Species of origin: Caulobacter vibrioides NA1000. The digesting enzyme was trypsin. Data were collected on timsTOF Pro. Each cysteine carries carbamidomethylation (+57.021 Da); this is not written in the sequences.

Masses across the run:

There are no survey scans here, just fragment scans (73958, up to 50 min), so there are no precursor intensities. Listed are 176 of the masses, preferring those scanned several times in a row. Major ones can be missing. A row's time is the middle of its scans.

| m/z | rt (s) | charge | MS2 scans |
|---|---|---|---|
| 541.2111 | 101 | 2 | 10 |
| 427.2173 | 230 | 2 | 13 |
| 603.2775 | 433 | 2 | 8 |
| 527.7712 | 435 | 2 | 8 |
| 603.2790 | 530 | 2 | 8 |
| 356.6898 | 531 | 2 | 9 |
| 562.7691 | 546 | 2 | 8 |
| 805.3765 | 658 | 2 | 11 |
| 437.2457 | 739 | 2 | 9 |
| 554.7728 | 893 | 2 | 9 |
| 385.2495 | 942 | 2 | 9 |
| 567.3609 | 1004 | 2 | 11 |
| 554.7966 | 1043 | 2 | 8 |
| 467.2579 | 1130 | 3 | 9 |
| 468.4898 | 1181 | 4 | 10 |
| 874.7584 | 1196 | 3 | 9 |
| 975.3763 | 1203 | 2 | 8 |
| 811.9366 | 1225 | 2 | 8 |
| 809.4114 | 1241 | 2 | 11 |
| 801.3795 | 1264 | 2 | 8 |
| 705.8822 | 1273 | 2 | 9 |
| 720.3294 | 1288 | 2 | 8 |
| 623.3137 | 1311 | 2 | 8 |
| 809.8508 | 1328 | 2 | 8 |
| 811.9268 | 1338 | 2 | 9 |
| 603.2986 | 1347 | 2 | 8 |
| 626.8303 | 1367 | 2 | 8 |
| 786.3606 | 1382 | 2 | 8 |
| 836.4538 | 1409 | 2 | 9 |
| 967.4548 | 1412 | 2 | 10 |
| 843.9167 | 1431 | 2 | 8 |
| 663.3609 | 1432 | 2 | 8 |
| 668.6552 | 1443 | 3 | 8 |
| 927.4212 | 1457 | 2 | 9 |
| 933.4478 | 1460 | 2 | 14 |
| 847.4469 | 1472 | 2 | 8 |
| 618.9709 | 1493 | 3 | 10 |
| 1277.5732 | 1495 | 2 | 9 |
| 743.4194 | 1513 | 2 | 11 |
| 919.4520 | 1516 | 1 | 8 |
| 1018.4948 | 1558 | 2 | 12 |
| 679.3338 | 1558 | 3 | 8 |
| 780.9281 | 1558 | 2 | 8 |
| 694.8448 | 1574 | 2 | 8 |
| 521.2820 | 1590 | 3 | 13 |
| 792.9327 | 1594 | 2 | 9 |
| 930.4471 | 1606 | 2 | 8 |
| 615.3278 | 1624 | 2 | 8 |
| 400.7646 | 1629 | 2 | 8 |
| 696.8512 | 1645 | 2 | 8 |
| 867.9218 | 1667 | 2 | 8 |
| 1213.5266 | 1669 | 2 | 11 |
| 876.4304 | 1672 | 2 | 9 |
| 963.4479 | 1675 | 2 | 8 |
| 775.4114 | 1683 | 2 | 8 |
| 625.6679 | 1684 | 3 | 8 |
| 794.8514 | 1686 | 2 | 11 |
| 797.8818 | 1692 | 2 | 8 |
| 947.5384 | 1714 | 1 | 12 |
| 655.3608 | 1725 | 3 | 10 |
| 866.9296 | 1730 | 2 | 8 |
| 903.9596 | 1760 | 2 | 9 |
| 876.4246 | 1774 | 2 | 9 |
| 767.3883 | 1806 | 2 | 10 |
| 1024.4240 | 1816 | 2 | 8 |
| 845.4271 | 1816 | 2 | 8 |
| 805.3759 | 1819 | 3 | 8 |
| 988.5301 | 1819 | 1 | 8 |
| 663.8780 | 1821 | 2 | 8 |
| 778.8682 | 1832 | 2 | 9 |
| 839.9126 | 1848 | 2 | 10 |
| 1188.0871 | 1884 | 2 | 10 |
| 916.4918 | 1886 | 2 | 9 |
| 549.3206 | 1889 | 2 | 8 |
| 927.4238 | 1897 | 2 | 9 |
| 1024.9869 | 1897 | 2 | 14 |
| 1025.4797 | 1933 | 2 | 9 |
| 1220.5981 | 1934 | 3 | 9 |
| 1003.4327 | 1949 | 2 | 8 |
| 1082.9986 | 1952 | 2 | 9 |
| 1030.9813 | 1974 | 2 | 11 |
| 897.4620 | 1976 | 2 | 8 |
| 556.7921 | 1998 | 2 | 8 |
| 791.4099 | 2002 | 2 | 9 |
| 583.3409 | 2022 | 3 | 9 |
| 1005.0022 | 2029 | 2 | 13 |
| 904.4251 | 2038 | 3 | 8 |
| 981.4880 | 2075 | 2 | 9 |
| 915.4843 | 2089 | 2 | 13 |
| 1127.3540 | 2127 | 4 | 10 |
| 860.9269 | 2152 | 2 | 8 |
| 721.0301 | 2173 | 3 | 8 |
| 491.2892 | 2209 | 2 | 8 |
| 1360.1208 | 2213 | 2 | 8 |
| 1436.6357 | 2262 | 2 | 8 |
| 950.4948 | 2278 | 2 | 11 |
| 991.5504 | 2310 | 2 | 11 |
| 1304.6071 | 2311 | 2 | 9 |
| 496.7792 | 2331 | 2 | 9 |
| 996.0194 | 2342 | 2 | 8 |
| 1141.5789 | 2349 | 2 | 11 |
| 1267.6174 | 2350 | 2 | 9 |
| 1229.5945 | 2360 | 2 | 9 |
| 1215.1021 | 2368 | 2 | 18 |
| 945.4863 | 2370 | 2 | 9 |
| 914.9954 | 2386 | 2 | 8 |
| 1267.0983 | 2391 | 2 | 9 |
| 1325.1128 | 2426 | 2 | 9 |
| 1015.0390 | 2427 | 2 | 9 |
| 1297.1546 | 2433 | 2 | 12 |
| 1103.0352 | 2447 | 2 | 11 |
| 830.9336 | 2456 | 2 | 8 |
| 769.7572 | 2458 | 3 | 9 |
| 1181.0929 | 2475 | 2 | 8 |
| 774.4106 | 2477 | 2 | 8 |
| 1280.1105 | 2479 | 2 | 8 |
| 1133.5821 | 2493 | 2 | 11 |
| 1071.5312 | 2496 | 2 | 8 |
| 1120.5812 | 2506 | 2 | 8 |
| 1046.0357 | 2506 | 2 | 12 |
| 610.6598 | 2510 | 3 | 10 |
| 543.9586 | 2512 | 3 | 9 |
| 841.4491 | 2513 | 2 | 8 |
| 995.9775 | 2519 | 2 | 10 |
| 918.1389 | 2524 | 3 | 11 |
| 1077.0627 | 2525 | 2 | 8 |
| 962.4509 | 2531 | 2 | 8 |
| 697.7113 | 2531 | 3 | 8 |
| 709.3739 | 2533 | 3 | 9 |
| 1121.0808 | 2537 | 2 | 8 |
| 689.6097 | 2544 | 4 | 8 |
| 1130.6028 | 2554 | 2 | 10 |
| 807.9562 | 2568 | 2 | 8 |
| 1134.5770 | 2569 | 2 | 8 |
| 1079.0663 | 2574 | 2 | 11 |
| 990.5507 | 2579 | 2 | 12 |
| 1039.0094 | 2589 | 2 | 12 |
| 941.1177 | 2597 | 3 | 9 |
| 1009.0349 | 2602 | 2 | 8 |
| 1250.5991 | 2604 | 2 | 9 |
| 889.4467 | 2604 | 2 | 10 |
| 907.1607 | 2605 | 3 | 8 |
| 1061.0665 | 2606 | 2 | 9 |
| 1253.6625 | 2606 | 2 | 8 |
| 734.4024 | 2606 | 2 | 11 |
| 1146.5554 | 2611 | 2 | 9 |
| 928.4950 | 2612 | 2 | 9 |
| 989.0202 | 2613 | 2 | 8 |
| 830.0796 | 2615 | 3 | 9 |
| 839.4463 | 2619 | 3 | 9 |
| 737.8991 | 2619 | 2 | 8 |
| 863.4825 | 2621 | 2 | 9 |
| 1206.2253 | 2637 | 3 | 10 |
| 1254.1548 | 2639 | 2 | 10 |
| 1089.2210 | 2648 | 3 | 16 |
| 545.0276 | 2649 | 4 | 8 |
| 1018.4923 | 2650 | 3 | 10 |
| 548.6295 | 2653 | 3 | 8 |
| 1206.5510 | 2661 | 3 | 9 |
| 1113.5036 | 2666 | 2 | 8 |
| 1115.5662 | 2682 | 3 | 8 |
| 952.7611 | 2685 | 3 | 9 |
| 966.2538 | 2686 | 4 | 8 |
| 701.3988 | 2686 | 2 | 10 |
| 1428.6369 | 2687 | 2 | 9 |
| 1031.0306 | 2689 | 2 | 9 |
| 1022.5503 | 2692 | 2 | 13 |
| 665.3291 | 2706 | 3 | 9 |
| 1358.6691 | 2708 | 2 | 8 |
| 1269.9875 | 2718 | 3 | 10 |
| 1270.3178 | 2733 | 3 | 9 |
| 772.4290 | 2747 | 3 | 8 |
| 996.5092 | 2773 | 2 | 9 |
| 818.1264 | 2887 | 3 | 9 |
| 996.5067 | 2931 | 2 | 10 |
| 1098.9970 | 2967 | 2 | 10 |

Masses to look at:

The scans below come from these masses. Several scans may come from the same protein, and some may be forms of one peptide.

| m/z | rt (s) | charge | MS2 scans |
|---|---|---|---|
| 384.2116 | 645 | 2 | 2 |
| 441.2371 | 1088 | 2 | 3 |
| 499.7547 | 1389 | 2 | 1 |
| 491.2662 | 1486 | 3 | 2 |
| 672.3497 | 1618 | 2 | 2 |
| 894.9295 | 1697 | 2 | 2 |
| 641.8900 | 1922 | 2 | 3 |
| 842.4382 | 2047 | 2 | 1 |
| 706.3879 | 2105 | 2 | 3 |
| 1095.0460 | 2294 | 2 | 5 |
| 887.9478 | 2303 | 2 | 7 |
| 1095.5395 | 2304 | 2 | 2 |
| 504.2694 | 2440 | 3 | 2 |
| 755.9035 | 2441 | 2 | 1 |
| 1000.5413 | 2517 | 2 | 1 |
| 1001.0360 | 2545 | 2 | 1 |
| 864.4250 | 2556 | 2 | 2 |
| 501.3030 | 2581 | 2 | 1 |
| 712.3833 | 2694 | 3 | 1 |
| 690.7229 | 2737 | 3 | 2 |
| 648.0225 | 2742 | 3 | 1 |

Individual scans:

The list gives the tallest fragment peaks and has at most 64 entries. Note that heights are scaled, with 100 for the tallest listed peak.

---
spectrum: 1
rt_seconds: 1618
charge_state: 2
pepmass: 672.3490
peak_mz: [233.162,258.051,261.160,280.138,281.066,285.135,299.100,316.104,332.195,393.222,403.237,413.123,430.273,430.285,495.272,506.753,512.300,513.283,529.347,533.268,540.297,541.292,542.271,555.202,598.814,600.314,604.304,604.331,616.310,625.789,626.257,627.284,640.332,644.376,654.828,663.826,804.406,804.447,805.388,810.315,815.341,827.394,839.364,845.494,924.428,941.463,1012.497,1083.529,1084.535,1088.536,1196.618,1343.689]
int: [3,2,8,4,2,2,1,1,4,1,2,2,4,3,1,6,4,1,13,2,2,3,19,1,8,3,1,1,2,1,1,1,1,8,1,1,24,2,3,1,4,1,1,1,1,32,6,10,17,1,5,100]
Rank 1: FLAAHCDVGVVR [near certain, 99%]
Peak labels: {"1343.689": "precursor", "941.463": "y8", "804.406": "y7", "542.271": "y10(2+)", "529.347": "y5", "1083.529": "y10", "261.160": "b2", "598.814": "y11(2+)", "644.376": "y6", "1012.497": "y9", "506.753": "y9(2+)", "1196.618": "y11", "512.300": "a5", "332.195": "b3", "815.341": "b7", "430.273": "y4", "280.138": "int AAH", "233.162": "a2", "540.297": "b5", "403.237": "b4", "413.123": "int HCD", "533.268": "y10-H2O(2+)", "924.428": "y8-NH3", "393.222": "int LAAH", "663.826": "precursor-NH3(2+)"}

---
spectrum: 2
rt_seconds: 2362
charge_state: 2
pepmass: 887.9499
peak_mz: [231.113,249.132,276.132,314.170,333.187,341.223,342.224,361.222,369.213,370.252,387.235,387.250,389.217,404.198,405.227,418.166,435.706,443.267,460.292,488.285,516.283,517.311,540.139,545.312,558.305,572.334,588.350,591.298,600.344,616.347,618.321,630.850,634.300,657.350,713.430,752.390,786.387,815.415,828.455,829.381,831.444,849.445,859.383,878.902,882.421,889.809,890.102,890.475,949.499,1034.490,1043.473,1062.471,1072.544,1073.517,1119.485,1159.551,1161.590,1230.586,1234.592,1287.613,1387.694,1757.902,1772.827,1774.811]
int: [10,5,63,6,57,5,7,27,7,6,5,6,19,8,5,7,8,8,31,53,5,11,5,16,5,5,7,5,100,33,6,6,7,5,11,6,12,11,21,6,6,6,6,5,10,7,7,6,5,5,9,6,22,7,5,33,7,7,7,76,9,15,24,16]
Rank 1: FGALVGASDEDLPGLASR [near certain, 99%]
Peak labels: {"600.344": "y6", "1287.613": "y13", "276.132": "b3", "333.187": "y3", "488.285": "b5", "616.347": "b7", "1159.551": "y11", "460.292": "a5", "361.222": "a4", "828.455": "y8", "389.217": "b4", "545.312": "b6", "517.311": "a6", "713.430": "y7", "1230.586": "y12", "588.350": "a7", "1062.471": "b11"}

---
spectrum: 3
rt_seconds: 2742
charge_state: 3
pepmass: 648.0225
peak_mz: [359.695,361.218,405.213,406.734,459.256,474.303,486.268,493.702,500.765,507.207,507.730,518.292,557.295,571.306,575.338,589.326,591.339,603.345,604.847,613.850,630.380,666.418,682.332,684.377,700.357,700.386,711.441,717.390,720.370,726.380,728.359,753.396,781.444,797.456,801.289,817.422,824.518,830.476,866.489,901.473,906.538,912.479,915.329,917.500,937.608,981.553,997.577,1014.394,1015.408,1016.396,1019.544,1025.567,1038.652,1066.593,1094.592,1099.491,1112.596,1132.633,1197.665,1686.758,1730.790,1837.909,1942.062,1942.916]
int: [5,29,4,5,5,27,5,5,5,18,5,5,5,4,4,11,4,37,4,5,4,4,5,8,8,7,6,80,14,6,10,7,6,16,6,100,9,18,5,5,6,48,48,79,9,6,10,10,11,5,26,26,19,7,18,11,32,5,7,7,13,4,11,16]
Rank 1: MPLKDVIDLSINEIVSR [very likely, 90%]
Peak labels: {"717.390": "y6", "917.500": "y8", "912.479": "b8", "603.345": "y5", "1112.596": "b10", "361.218": "y3", "474.303": "y4", "1025.567": "b9", "1094.592": "b10-H2O", "830.476": "y7", "797.456": "b7", "1942.062": "precursor", "997.577": "a9", "700.357": "y6-NH3", "684.377": "b6", "726.380": "b13-NH3(2+)", "406.734": "y7-H2O(2+)", "459.256": "y8(2+)", "666.418": "int PLKDVI"}

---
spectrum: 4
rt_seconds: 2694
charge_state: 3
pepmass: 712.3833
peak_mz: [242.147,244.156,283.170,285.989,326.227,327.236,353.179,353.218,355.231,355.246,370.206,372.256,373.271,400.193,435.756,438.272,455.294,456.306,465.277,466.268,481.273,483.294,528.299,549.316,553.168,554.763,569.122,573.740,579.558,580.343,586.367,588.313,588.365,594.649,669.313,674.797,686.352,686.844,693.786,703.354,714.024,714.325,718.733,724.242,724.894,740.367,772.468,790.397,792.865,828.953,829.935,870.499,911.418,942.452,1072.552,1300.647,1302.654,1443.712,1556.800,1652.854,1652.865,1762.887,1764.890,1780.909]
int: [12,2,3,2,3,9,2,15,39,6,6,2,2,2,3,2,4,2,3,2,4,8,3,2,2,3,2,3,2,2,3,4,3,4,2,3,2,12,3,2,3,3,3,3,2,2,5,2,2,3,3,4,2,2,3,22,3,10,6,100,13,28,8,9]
Rank 1: GALLQPLAAPMSDFHGLIGAR [very likely, 90%]
Peak labels: {"1652.854": "y16", "355.231": "b4", "1762.887": "y17-H2O", "1300.647": "y12", "353.218": "int PLAA", "242.147": "b3", "1780.909": "y17", "483.294": "b5", "870.499": "y8", "455.294": "a5", "1072.552": "y10", "586.367": "y6", "435.756": "y8(2+)", "465.277": "b5-H2O", "686.352": "y13(2+)", "466.268": "b5-NH3", "580.343": "b6"}

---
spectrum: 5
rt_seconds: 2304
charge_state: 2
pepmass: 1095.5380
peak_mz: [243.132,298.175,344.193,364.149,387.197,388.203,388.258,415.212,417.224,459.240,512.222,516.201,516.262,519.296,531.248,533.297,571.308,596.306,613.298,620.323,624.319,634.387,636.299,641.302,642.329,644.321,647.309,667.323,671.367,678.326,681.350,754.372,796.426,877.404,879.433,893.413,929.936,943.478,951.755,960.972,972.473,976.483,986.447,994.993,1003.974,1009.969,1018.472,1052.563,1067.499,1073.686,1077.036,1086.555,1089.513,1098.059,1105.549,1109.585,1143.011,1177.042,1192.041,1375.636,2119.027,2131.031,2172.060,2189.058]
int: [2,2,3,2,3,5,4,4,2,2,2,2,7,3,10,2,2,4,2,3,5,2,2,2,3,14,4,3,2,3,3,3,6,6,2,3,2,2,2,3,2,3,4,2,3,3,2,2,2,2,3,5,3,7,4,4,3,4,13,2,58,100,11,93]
Rank 1: TTLEAQGLGDVQVQAFGSPDR selected as M+1 [likely, 65%]; or TTLEAQGLGDVQ(deam)VQAFGSPDR [long shot, 15%]
Deamidation and a 13C precursor both add about 1 Da.
Peak labels, assuming the first: {"2189.058": "precursor", "644.321": "b6", "531.248": "y5", "516.262": "b5", "877.404": "y8", "796.426": "b8-H2O", "387.197": "y3", "678.326": "y6", "976.483": "y9", "298.175": "b3-H2O", "1375.636": "y13"}

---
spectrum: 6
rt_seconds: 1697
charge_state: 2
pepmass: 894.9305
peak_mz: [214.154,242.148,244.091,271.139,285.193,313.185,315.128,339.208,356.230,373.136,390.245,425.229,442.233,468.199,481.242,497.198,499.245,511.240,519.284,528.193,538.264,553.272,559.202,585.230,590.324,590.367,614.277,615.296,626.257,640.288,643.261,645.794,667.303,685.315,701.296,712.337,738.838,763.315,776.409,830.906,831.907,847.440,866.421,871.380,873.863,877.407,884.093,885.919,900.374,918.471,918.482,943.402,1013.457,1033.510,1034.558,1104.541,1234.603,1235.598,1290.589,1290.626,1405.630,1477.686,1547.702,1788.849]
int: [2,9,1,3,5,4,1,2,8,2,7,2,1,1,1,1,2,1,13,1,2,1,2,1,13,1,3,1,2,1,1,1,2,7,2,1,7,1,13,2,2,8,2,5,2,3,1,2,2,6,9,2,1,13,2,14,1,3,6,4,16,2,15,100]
Rank 1: GALAADGEADAAWAESKR [near certain, 99%]
Peak labels: {"1788.849": "precursor", "1405.630": "y13", "1547.702": "y15", "1104.541": "y10", "590.324": "y5", "1033.510": "y9", "776.409": "y6", "519.284": "y4", "918.482": "y8", "242.148": "b3", "847.440": "y7", "738.838": "y14(2+)", "390.245": "y3", "685.315": "b8", "1290.589": "y12", "871.380": "b10", "285.193": "a4", "313.185": "b4", "667.303": "b8-H2O", "885.919": "precursor-H2O(2+)", "214.154": "a3", "830.906": "y16(2+)", "866.421": "y17(2+)", "373.136": "int ADGE", "499.245": "b6", "538.264": "b7-H2O", "1013.457": "b12", "481.242": "b6-H2O", "244.091": "int ADG", "315.128": "int AADG"}

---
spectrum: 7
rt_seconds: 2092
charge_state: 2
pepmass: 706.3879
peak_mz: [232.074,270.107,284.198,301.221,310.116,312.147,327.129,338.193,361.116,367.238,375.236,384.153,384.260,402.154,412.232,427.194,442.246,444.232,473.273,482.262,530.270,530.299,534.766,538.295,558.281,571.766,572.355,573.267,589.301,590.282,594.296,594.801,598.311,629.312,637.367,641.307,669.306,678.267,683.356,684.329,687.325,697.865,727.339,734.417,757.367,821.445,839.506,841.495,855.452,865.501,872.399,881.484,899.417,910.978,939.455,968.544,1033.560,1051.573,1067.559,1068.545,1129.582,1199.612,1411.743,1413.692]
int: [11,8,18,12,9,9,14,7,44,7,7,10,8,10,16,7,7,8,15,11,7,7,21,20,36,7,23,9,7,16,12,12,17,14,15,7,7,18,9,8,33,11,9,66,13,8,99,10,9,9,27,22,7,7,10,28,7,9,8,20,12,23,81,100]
Rank 1: IVACEPGLVGQLR [near certain, 99%]
Peak labels: {"839.506": "y8", "968.544": "y9", "1199.612": "y11", "572.355": "y5", "284.198": "b3", "697.865": "precursor-NH3(2+)", "727.339": "b7", "573.267": "b5", "444.232": "b4"}
Probably mixed in: ESQGEFPVYISR [z=2] - y3 375.236, y4 538.295, y5 637.367, b6 678.267, y6 734.417, y7 881.484

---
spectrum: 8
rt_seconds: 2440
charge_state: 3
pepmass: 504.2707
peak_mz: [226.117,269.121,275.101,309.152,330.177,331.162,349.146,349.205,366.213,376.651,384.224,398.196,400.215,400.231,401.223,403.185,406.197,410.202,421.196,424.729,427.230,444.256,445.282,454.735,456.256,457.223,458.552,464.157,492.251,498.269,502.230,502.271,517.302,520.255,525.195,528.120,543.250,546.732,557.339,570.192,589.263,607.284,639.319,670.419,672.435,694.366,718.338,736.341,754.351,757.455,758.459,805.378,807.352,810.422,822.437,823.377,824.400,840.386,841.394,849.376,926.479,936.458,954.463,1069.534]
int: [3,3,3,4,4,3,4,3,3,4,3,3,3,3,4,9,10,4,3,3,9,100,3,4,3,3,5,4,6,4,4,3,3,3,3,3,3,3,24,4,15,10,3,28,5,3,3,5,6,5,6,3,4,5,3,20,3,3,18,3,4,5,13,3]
Rank 1: DHGPLSFSLLPATR [very likely, 90%]
Peak labels: {"444.256": "y4", "670.419": "y6", "557.339": "y5", "823.377": "b8-H2O", "841.394": "b8", "589.263": "b6-H2O", "954.463": "b9", "607.284": "b6", "427.230": "y4-NH3", "754.351": "b7", "757.455": "y7", "936.458": "b9-H2O", "736.341": "b7-H2O", "498.269": "precursor-H2O(3+)", "330.177": "y3-NH3", "520.255": "b5", "421.196": "b8(2+)"}

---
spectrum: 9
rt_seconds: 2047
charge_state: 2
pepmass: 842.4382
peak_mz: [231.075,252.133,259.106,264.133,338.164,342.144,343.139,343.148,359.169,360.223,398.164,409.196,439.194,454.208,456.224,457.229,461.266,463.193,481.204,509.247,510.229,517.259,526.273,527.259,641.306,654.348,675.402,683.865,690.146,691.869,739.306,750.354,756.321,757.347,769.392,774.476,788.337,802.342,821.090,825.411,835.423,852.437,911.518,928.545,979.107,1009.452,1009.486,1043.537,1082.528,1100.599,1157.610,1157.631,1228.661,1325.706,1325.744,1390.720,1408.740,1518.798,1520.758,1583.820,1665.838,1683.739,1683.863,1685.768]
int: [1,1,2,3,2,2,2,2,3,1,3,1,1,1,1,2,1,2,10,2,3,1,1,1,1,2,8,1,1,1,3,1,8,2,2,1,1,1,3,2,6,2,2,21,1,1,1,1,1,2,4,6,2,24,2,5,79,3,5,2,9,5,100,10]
Rank 1: FQT(-h2o)PAGGDPGVTLTNVK [very likely, 90%]
Peak labels: {"1683.863": "precursor", "1408.740": "y15", "1325.706": "y14", "928.545": "y9", "675.402": "y6", "756.321": "b8", "1390.720": "y15-H2O", "1520.758": "b16-NH3", "1157.610": "y12", "398.164": "int PAGGD", "1518.798": "y16-H2O", "510.229": "b5-NH3", "739.306": "b8-NH3", "359.169": "b3", "1228.661": "y13", "342.144": "b3-NH3", "911.518": "y9-NH3", "259.106": "b2-NH3", "654.348": "y14-H2O(2+)", "509.247": "b5-H2O", "1100.599": "y11", "360.223": "y3", "456.224": "b4", "439.194": "b4-NH3", "641.306": "b7", "252.133": "int T(-h2o)PA", "461.266": "y4", "527.259": "b5", "1009.486": "b11", "774.476": "y7"}

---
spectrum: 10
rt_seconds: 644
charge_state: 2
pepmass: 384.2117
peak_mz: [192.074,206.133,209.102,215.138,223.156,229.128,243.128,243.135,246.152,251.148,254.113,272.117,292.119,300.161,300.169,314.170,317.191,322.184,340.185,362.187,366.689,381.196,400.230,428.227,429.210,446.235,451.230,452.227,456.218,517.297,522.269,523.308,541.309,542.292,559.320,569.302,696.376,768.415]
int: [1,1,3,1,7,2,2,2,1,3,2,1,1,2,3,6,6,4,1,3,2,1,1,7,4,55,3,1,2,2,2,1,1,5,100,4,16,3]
Rank 1: AHIEAAR [near certain, 99%]
Peak labels: {"559.320": "y5", "446.235": "y4", "696.376": "y6", "223.156": "int HI-CO", "428.227": "y4-H2O", "314.170": "int IEA", "317.191": "y3", "542.292": "y5-NH3", "322.184": "b3", "429.210": "y4-NH3", "300.169": "y3-NH3", "209.102": "b2", "451.230": "b4", "251.148": "int HI", "243.135": "int IE", "229.128": "y2-NH3", "522.269": "b5", "541.309": "y5-H2O", "215.138": "int IE-CO", "246.152": "y2", "340.185": "y6-NH3(2+)"}

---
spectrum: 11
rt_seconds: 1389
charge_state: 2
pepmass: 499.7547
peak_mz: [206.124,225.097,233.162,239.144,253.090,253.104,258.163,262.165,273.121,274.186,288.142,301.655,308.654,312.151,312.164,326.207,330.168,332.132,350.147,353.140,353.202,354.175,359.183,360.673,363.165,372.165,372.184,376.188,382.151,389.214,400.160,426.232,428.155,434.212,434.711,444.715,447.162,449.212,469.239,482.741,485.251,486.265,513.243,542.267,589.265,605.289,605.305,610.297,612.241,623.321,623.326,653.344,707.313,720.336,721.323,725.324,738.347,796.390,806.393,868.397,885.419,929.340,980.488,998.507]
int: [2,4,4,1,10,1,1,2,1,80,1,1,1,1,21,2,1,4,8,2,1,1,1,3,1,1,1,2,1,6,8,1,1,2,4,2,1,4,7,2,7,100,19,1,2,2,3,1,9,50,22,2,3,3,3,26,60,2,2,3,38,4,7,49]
Rank 1: LFDHPDVR [near certain, 99%]
Peak labels: {"486.265": "y4", "274.186": "y2", "738.347": "y6", "998.507": "precursor", "885.419": "y7", "725.324": "b6", "623.326": "y5", "312.164": "y5(2+)", "513.243": "b4", "253.090": "int DH", "350.147": "int DHP", "400.160": "int FDH", "469.239": "y4-NH3", "485.251": "a4", "389.214": "y3", "233.162": "a2", "449.212": "int HPDV", "225.097": "int DH-CO", "707.313": "b6-H2O", "360.673": "y6-H2O(2+)", "720.336": "y6-H2O", "721.323": "y6-NH3", "868.397": "y7-NH3", "434.212": "y7-H2O(2+)", "376.188": "b3", "372.184": "y3-NH3", "363.165": "b6(2+)", "610.297": "b5"}

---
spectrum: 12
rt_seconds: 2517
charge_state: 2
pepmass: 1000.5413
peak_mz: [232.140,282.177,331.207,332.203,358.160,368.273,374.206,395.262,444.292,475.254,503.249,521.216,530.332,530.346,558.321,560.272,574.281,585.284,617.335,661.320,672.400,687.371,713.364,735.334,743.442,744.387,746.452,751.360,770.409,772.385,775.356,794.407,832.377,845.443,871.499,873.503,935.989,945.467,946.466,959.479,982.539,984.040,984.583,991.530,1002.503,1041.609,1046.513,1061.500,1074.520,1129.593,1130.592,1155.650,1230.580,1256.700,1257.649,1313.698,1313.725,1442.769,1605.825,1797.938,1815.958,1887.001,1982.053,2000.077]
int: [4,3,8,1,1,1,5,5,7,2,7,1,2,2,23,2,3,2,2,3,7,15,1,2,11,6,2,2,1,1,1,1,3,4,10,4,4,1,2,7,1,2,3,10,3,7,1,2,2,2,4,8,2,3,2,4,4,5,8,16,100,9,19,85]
Rank 1: IAPIYEGTNGIQAIDLVGR [near certain, 99%]
Peak labels: {"1815.958": "y17", "2000.077": "precursor", "558.321": "b5", "1797.938": "y17-H2O", "687.371": "b6", "743.442": "y7", "871.499": "y8", "991.530": "precursor-H2O(2+)", "1887.001": "y18", "1155.650": "y11", "331.207": "y3", "1605.825": "y15", "959.479": "b9", "444.292": "y4", "672.400": "y6", "503.249": "int PIYE", "1041.609": "y10", "744.387": "b7", "1442.769": "y14", "395.262": "b4", "374.206": "int PIY", "845.443": "b8", "232.140": "y2", "1313.725": "y13", "661.320": "int PIYEGT", "282.177": "b3", "984.583": "y9", "1256.700": "y12", "1257.649": "b12", "1129.593": "b11", "560.272": "int PIYEG", "530.332": "a5", "713.364": "y14-NH3(2+)", "794.407": "y15-H2O(2+)"}

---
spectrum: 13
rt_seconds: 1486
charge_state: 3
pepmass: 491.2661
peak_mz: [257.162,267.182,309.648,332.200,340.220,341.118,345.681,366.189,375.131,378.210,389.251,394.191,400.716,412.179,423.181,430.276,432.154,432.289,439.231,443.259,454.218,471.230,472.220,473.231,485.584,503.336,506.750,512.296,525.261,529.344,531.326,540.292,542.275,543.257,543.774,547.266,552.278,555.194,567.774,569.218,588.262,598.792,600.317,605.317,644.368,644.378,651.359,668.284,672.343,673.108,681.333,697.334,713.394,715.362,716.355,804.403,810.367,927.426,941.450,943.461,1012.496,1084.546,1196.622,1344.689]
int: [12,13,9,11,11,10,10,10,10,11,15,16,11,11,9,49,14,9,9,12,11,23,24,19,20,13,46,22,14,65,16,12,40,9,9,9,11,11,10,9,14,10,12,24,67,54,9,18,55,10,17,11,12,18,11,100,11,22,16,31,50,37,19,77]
Relative to scan 1, the neutral mass is about 128.09 Da heavier. Shared peaks include scan 1's y5, y6, y7, y8, y9, y9(2+), y10(2+) and y11. Shifted by that mass: scan 1's b2 to 389.251 (b3 here), b4 to 531.326 (b5 here).
Rank 1: KFLAAHCDVGVVR [near certain, 99%]
Peak labels: {"804.403": "y7", "644.368": "y6", "529.344": "y5", "672.343": "y12(2+)", "1012.496": "y9", "430.276": "y4", "506.750": "y9(2+)", "542.275": "y10(2+)", "943.461": "b8", "472.220": "b8(2+)", "471.230": "y8(2+)", "485.584": "precursor-NH3(3+)", "1196.622": "y11", "394.191": "y7-NH3(2+)", "531.326": "b5", "941.450": "y8", "389.251": "b3", "432.154": "int CDVG", "257.162": "y2-NH3", "443.259": "b4-NH3", "375.131": "int CDV", "651.359": "b6-NH3"}

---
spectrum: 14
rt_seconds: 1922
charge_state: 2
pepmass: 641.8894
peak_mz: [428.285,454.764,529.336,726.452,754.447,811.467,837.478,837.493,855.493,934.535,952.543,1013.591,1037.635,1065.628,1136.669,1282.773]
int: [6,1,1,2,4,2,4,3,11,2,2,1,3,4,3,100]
Rank 1: LREELLTPIAK [near certain, 99%]
Peak labels: {"1282.773": "precursor", "855.493": "b7", "428.285": "y4", "754.447": "b6", "1065.628": "b9", "837.478": "b7-H2O", "1037.635": "a9", "1136.669": "b10", "952.543": "b8", "934.535": "b8-H2O", "726.452": "a6", "529.336": "y5", "1013.591": "y9"}

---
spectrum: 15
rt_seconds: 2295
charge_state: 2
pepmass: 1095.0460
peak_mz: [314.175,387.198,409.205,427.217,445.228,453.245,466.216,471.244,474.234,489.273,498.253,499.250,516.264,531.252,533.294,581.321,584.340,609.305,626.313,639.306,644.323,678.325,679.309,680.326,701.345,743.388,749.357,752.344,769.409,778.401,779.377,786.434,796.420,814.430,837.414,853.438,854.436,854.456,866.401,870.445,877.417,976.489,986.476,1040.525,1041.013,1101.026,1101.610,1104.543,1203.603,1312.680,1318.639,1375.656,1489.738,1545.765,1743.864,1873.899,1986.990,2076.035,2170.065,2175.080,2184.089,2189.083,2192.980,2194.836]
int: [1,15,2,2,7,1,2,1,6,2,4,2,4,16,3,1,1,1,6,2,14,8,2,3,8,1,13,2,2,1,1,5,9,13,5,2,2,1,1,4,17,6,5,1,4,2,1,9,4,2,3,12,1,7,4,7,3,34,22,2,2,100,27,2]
Rank 1: TTLEAQGLGDVQVQAFGSPDR [near certain, 99%]
Peak labels: {"2189.083": "precursor", "877.417": "y8", "531.252": "y5", "387.198": "y3", "644.323": "b6", "814.430": "b8", "749.357": "y7", "1375.656": "y13", "1104.543": "y10", "796.420": "b8-H2O", "678.325": "y6", "701.345": "b7", "445.228": "b4", "1545.765": "y15", "1873.899": "y18", "976.489": "y9", "474.234": "y4", "626.313": "b6-H2O", "786.434": "a8", "986.476": "b10", "837.414": "y16(2+)", "1203.603": "y11", "516.264": "b5", "498.253": "b5-H2O", "1318.639": "y12", "1986.990": "y19", "427.217": "b4-H2O", "853.438": "b9-H2O", "1312.680": "b13"}

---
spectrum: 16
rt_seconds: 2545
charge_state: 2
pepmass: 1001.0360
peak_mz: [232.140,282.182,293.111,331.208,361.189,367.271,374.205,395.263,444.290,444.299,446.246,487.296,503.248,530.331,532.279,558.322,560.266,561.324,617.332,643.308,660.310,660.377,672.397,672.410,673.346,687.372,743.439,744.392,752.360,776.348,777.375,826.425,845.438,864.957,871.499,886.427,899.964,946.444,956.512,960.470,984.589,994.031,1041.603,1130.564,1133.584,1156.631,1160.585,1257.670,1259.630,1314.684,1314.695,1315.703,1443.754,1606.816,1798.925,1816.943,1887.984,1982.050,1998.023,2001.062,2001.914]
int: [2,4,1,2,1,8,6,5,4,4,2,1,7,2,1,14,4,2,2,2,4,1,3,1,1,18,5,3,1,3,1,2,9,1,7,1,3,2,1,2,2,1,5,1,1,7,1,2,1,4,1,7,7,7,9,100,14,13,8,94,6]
Against scan 12, this peptide measures about 0.99 Da heavier. Shared peaks include that scan's y2, y3, y4, y6, y7, y8, y9 and y10. Shifted by that mass: scan 12's b9 to 960.470, b11 to 1130.564, y11 to 1156.631, y12 to 1257.670, y13 to 1314.695.
Rank 1: IAPIYEGTN(deam)GIQAIDLVGR [near certain, 99%]
Peak labels: {"1816.943": "y17", "2001.062": "precursor", "687.372": "b6", "558.322": "b5", "1887.984": "y18", "845.438": "b8", "1798.925": "y17-H2O", "367.271": "a4", "503.248": "int PIYE", "871.499": "y8", "1443.754": "y14", "1156.631": "y11", "1606.816": "y15", "374.205": "int PIY", "395.263": "b4", "743.439": "y7", "1041.603": "y10", "282.182": "b3", "444.290": "y4", "899.964": "y17-H2O(2+)", "744.392": "b7", "1257.670": "y12", "530.331": "a5", "331.208": "y3", "960.470": "b9", "232.140": "y2", "984.589": "y9", "672.410": "y6", "1130.564": "b11", "1314.695": "y13", "293.111": "int YE"}

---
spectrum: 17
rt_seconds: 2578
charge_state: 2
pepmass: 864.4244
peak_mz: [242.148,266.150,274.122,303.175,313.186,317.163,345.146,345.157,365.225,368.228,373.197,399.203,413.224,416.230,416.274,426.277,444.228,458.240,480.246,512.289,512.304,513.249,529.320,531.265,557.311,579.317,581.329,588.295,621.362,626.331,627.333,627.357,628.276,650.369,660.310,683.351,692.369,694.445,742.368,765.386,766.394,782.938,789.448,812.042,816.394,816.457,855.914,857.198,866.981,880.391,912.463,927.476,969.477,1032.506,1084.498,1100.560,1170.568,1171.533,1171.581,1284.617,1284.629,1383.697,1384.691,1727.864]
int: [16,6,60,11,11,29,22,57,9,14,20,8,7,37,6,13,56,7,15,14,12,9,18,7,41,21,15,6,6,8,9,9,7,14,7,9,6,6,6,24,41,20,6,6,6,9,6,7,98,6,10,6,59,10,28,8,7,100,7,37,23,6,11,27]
Rank 1: AMAAVLSDGFDAYLAGR [near certain, 99%]
Peak labels: {"1171.533": "y11", "274.122": "b3", "969.477": "y9", "345.157": "b4", "444.228": "b5", "557.311": "b6", "1284.617": "y12", "416.230": "a5", "317.163": "a4", "1084.498": "y10", "765.386": "y7", "579.317": "y5", "242.148": "int AAV", "650.369": "y6", "303.175": "y3", "912.463": "y8", "683.351": "y13-H2O(2+)", "626.331": "b7-H2O", "816.394": "b9", "855.914": "precursor-NH3(2+)", "1383.697": "y13"}

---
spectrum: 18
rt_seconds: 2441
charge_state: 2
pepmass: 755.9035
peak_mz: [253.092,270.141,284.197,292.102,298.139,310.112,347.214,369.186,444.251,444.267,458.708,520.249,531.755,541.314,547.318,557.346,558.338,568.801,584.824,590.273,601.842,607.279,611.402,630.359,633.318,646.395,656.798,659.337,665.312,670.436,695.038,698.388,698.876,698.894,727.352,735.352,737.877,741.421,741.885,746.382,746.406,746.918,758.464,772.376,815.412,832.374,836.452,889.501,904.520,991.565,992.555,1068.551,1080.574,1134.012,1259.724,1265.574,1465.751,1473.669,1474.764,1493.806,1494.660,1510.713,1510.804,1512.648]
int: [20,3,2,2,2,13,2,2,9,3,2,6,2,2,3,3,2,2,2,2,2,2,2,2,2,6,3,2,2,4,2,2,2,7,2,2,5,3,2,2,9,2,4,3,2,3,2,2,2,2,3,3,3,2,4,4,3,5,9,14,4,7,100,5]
The same neutral mass as scan 8, in a different charge state and at about the same time. Shared peaks include that scan's b5, b6, y4 and y5.
Rank 1: DHGPLSFSLLPATR [near certain, 99%]
Peak labels: {"253.092": "b2", "310.112": "b3", "444.251": "y4", "520.249": "b5", "557.346": "y5", "991.565": "y9", "292.102": "b3-H2O", "698.388": "y13(2+)", "607.279": "b6", "904.520": "y8"}

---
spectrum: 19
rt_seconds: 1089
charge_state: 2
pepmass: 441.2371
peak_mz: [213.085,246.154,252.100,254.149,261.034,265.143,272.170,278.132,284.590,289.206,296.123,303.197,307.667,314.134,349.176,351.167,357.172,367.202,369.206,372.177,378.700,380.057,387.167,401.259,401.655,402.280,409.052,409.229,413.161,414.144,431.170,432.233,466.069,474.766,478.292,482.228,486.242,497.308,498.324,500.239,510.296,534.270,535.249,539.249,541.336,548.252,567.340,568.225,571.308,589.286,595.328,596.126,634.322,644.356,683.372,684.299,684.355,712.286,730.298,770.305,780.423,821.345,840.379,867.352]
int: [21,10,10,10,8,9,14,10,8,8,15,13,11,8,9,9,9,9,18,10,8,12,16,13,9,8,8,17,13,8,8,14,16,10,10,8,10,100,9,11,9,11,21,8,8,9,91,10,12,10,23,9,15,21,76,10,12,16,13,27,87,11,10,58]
Rank 1: TPDAPPGVK [near certain, 99%]
Peak labels: {"497.308": "y5", "780.423": "y8", "683.372": "y7", "535.249": "int PDAPPG", "296.123": "b3-H2O", "432.233": "precursor-H2O(2+)", "254.149": "int PGV", "482.228": "b5", "314.134": "b3"}

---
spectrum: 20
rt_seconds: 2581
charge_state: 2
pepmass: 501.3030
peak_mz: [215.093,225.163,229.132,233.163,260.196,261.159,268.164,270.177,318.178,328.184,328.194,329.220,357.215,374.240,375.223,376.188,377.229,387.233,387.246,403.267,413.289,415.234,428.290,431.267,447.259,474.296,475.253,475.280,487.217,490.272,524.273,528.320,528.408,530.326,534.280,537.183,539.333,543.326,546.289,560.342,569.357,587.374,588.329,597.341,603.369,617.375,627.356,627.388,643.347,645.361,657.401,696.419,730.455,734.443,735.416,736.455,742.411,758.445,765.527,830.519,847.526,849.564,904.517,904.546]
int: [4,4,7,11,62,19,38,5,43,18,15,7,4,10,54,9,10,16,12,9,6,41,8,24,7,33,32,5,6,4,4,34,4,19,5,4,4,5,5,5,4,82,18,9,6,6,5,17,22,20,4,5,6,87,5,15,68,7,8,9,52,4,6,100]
Rank 1: PGLFLVDLK [near certain, 99%]
Peak labels: {"904.546": "y8", "734.443": "y6", "587.374": "y5", "742.411": "b7", "260.196": "y2", "375.223": "y3", "847.526": "y7", "318.178": "int GLF", "415.234": "b4", "268.164": "b3", "528.320": "b5", "474.296": "y4", "475.253": "int FLVD", "431.267": "int GLFL", "261.159": "int LF", "328.184": "int LVD", "627.388": "b6", "233.163": "int LF-CO", "374.240": "int LFL", "569.357": "y5-H2O", "357.215": "y3-H2O"}

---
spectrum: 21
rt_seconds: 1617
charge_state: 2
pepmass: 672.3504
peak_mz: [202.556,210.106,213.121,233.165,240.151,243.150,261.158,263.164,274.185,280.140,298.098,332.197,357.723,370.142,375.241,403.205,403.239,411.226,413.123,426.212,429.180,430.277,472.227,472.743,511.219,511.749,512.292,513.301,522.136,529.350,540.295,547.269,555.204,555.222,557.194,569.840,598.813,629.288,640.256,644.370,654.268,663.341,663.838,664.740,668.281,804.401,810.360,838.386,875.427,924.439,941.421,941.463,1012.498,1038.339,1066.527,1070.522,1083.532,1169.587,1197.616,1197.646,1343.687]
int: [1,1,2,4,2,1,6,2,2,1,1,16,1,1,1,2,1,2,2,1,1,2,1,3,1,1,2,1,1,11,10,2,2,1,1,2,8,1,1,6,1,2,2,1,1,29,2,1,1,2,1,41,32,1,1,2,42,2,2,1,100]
The same precursor as scan 1 and at about the same time. Shared peaks include that scan's y4, y5, y6, y7, y8, y9, y10 and y11(2+).
Rank 1: FLAAHCDVGVVR [near certain, 99%]
Peak labels: {"1343.687": "precursor", "1083.532": "y10", "941.463": "y8", "1012.498": "y9", "804.401": "y7", "332.197": "b3", "529.350": "y5", "540.295": "b5", "598.813": "y11(2+)", "261.158": "b2", "644.370": "y6", "233.165": "a2", "413.123": "int HCD", "430.277": "y4", "663.838": "precursor-NH3(2+)", "924.439": "y8-NH3", "274.185": "y2", "663.341": "precursor-H2O(2+)", "1169.587": "b11", "1070.522": "b10", "243.150": "b2-H2O", "375.241": "a4", "403.239": "b4", "280.140": "int AAH", "298.098": "int HC", "1066.527": "y10-NH3"}

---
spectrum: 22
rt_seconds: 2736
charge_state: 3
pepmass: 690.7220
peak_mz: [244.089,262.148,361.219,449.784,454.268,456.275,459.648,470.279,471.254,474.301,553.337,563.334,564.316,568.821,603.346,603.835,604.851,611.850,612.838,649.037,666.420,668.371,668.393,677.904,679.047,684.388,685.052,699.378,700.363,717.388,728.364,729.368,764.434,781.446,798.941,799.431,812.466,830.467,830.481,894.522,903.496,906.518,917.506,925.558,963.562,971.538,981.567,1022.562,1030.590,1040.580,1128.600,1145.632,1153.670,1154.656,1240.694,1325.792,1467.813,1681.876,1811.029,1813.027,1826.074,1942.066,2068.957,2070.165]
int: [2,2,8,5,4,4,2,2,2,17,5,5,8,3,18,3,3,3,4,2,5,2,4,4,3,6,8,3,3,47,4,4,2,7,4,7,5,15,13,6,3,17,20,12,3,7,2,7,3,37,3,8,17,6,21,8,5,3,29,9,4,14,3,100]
Relative to scan 3, the neutral mass is about 128.10 Da heavier. Shared peaks include that scan's y3, y4, y5, y6, y7 and y8. Moved by the same mass: that scan's b6 to 812.466 (b7 here), b7 to 925.558 (b8 here), b8 to 1040.580 (b9 here), b9 to 1153.670 (b10 here), b10 to 1240.694 (b11 here).
Rank 1: KMPLKDVIDLSINEIVSR [near certain, 99%]
Peak labels: {"2070.165": "precursor", "717.388": "y6", "1040.580": "b9", "1811.029": "y16", "1240.694": "b11", "917.506": "y8", "603.346": "y5", "474.301": "y4", "1153.670": "b10", "830.467": "y7", "1942.066": "y17", "925.558": "b8", "685.052": "precursor-NH3(3+)", "361.219": "y3", "971.538": "y17(2+)", "1022.562": "b9-H2O", "812.466": "b7", "1467.813": "b13", "553.337": "int PLKDV", "666.420": "int PLKDVI", "454.268": "b8-H2O(2+)", "798.941": "b14(2+)", "668.393": "b12-H2O(2+)", "699.378": "y6-H2O", "611.850": "b11-H2O(2+)", "1128.600": "y10-NH3", "568.821": "b10-NH3(2+)", "700.363": "y6-NH3", "1030.590": "y9", "470.279": "b4", "262.148": "y2"}

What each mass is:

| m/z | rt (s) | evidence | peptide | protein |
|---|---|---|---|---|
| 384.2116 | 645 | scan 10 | AHIEAAR | 3-methylmercaptopropionyl-CoA dehydrogenase (A0A0H3CCF5) |
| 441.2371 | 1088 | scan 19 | TPDAPPGVK | 3-methylmercaptopropionyl-CoA dehydrogenase (A0A0H3CCF5) |
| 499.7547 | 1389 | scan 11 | LFDHPDVR | 3-methylmercaptopropionyl-CoA dehydrogenase (A0A0H3CCF5) |
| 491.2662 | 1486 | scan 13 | KFLAAHCDVGVVR | Acyl-CoA dehydrogenase, short-chain specific (A0A0H3CA38) |
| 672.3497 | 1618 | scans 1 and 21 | FLAAHCDVGVVR | Acyl-CoA dehydrogenase, short-chain specific (A0A0H3CA38) |
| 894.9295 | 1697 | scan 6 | GALAADGEADAAWAESKR | 3-methylmercaptopropionyl-CoA dehydrogenase (A0A0H3CCF5) |
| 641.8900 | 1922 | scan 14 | LREELLTPIAK | 3-methylmercaptopropionyl-CoA dehydrogenase (A0A0H3CCF5) |
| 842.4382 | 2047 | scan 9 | FQT(-h2o)PAGGDPGVTLTNVK | secF |
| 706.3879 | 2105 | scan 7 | IVACEPGLVGQLR | Acetyltransferase domain protein (A0A0H3C680) |
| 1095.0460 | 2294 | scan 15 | TTLEAQGLGDVQVQAFGSPDR | secF |
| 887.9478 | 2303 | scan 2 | FGALVGASDEDLPGLASR | Acetyltransferase domain protein (A0A0H3C680) |
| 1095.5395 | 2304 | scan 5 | TTLEAQGLGDVQVQAFGSPDR selected as M+1 (uncertain) | secF, if the peptide is right |
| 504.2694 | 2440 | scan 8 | DHGPLSFSLLPATR | Acetyltransferase domain protein (A0A0H3C680) |
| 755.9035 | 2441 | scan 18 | DHGPLSFSLLPATR | Acetyltransferase domain protein (A0A0H3C680) |
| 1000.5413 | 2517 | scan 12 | IAPIYEGTNGIQAIDLVGR | 3-methylmercaptopropionyl-CoA dehydrogenase (A0A0H3CCF5) |
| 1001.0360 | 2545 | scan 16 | IAPIYEGTN(deam)GIQAIDLVGR | 3-methylmercaptopropionyl-CoA dehydrogenase (A0A0H3CCF5) |
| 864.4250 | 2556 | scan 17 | AMAAVLSDGFDAYLAGR | Acetyltransferase domain protein (A0A0H3C680) |
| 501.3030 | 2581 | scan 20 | PGLFLVDLK | Acyl-CoA dehydrogenase, short-chain specific (A0A0H3CA38) |
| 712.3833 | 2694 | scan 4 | GALLQPLAAPMSDFHGLIGAR | Acetyltransferase domain protein (A0A0H3C680) |
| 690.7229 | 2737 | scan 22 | KMPLKDVIDLSINEIVSR | secF |
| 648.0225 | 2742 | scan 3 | MPLKDVIDLSINEIVSR | secF |

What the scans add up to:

- Scans 1, 13, 20 and 21: 3 peptides of Acyl-CoA dehydrogenase, short-chain specific (CCNA_02564, A0A0H3CA38). These scans cover residues 18-30 and 173-181 of its 371 residues.
- Scans 2, 4, 7, 8, 17 and 18: 5 peptides of Acetyltransferase domain protein (CCNA_01302, A0A0H3C680). These scans cover residues 75-95, 114-131, 133-149, 167-180 and 336-348 of its 382 residues.
- Scans 3, 9, 15 and 22: 4 peptides of Protein-export membrane protein SecF (secF, A0A0H3C9F6). These scans cover residues 76-96, 101-117 and 232-249 of its 321 residues. Scan 5 may belong here too.
- Scans 6, 10, 11, 12, 14, 16 and 19: 6 peptides of 3-methylmercaptopropionyl-CoA dehydrogenase (CCNA_03504, A0A0H3CCF5). These scans cover residues 231-239, 350-357, 365-371, 398-408, 446-464 and 548-565 of its 603 residues.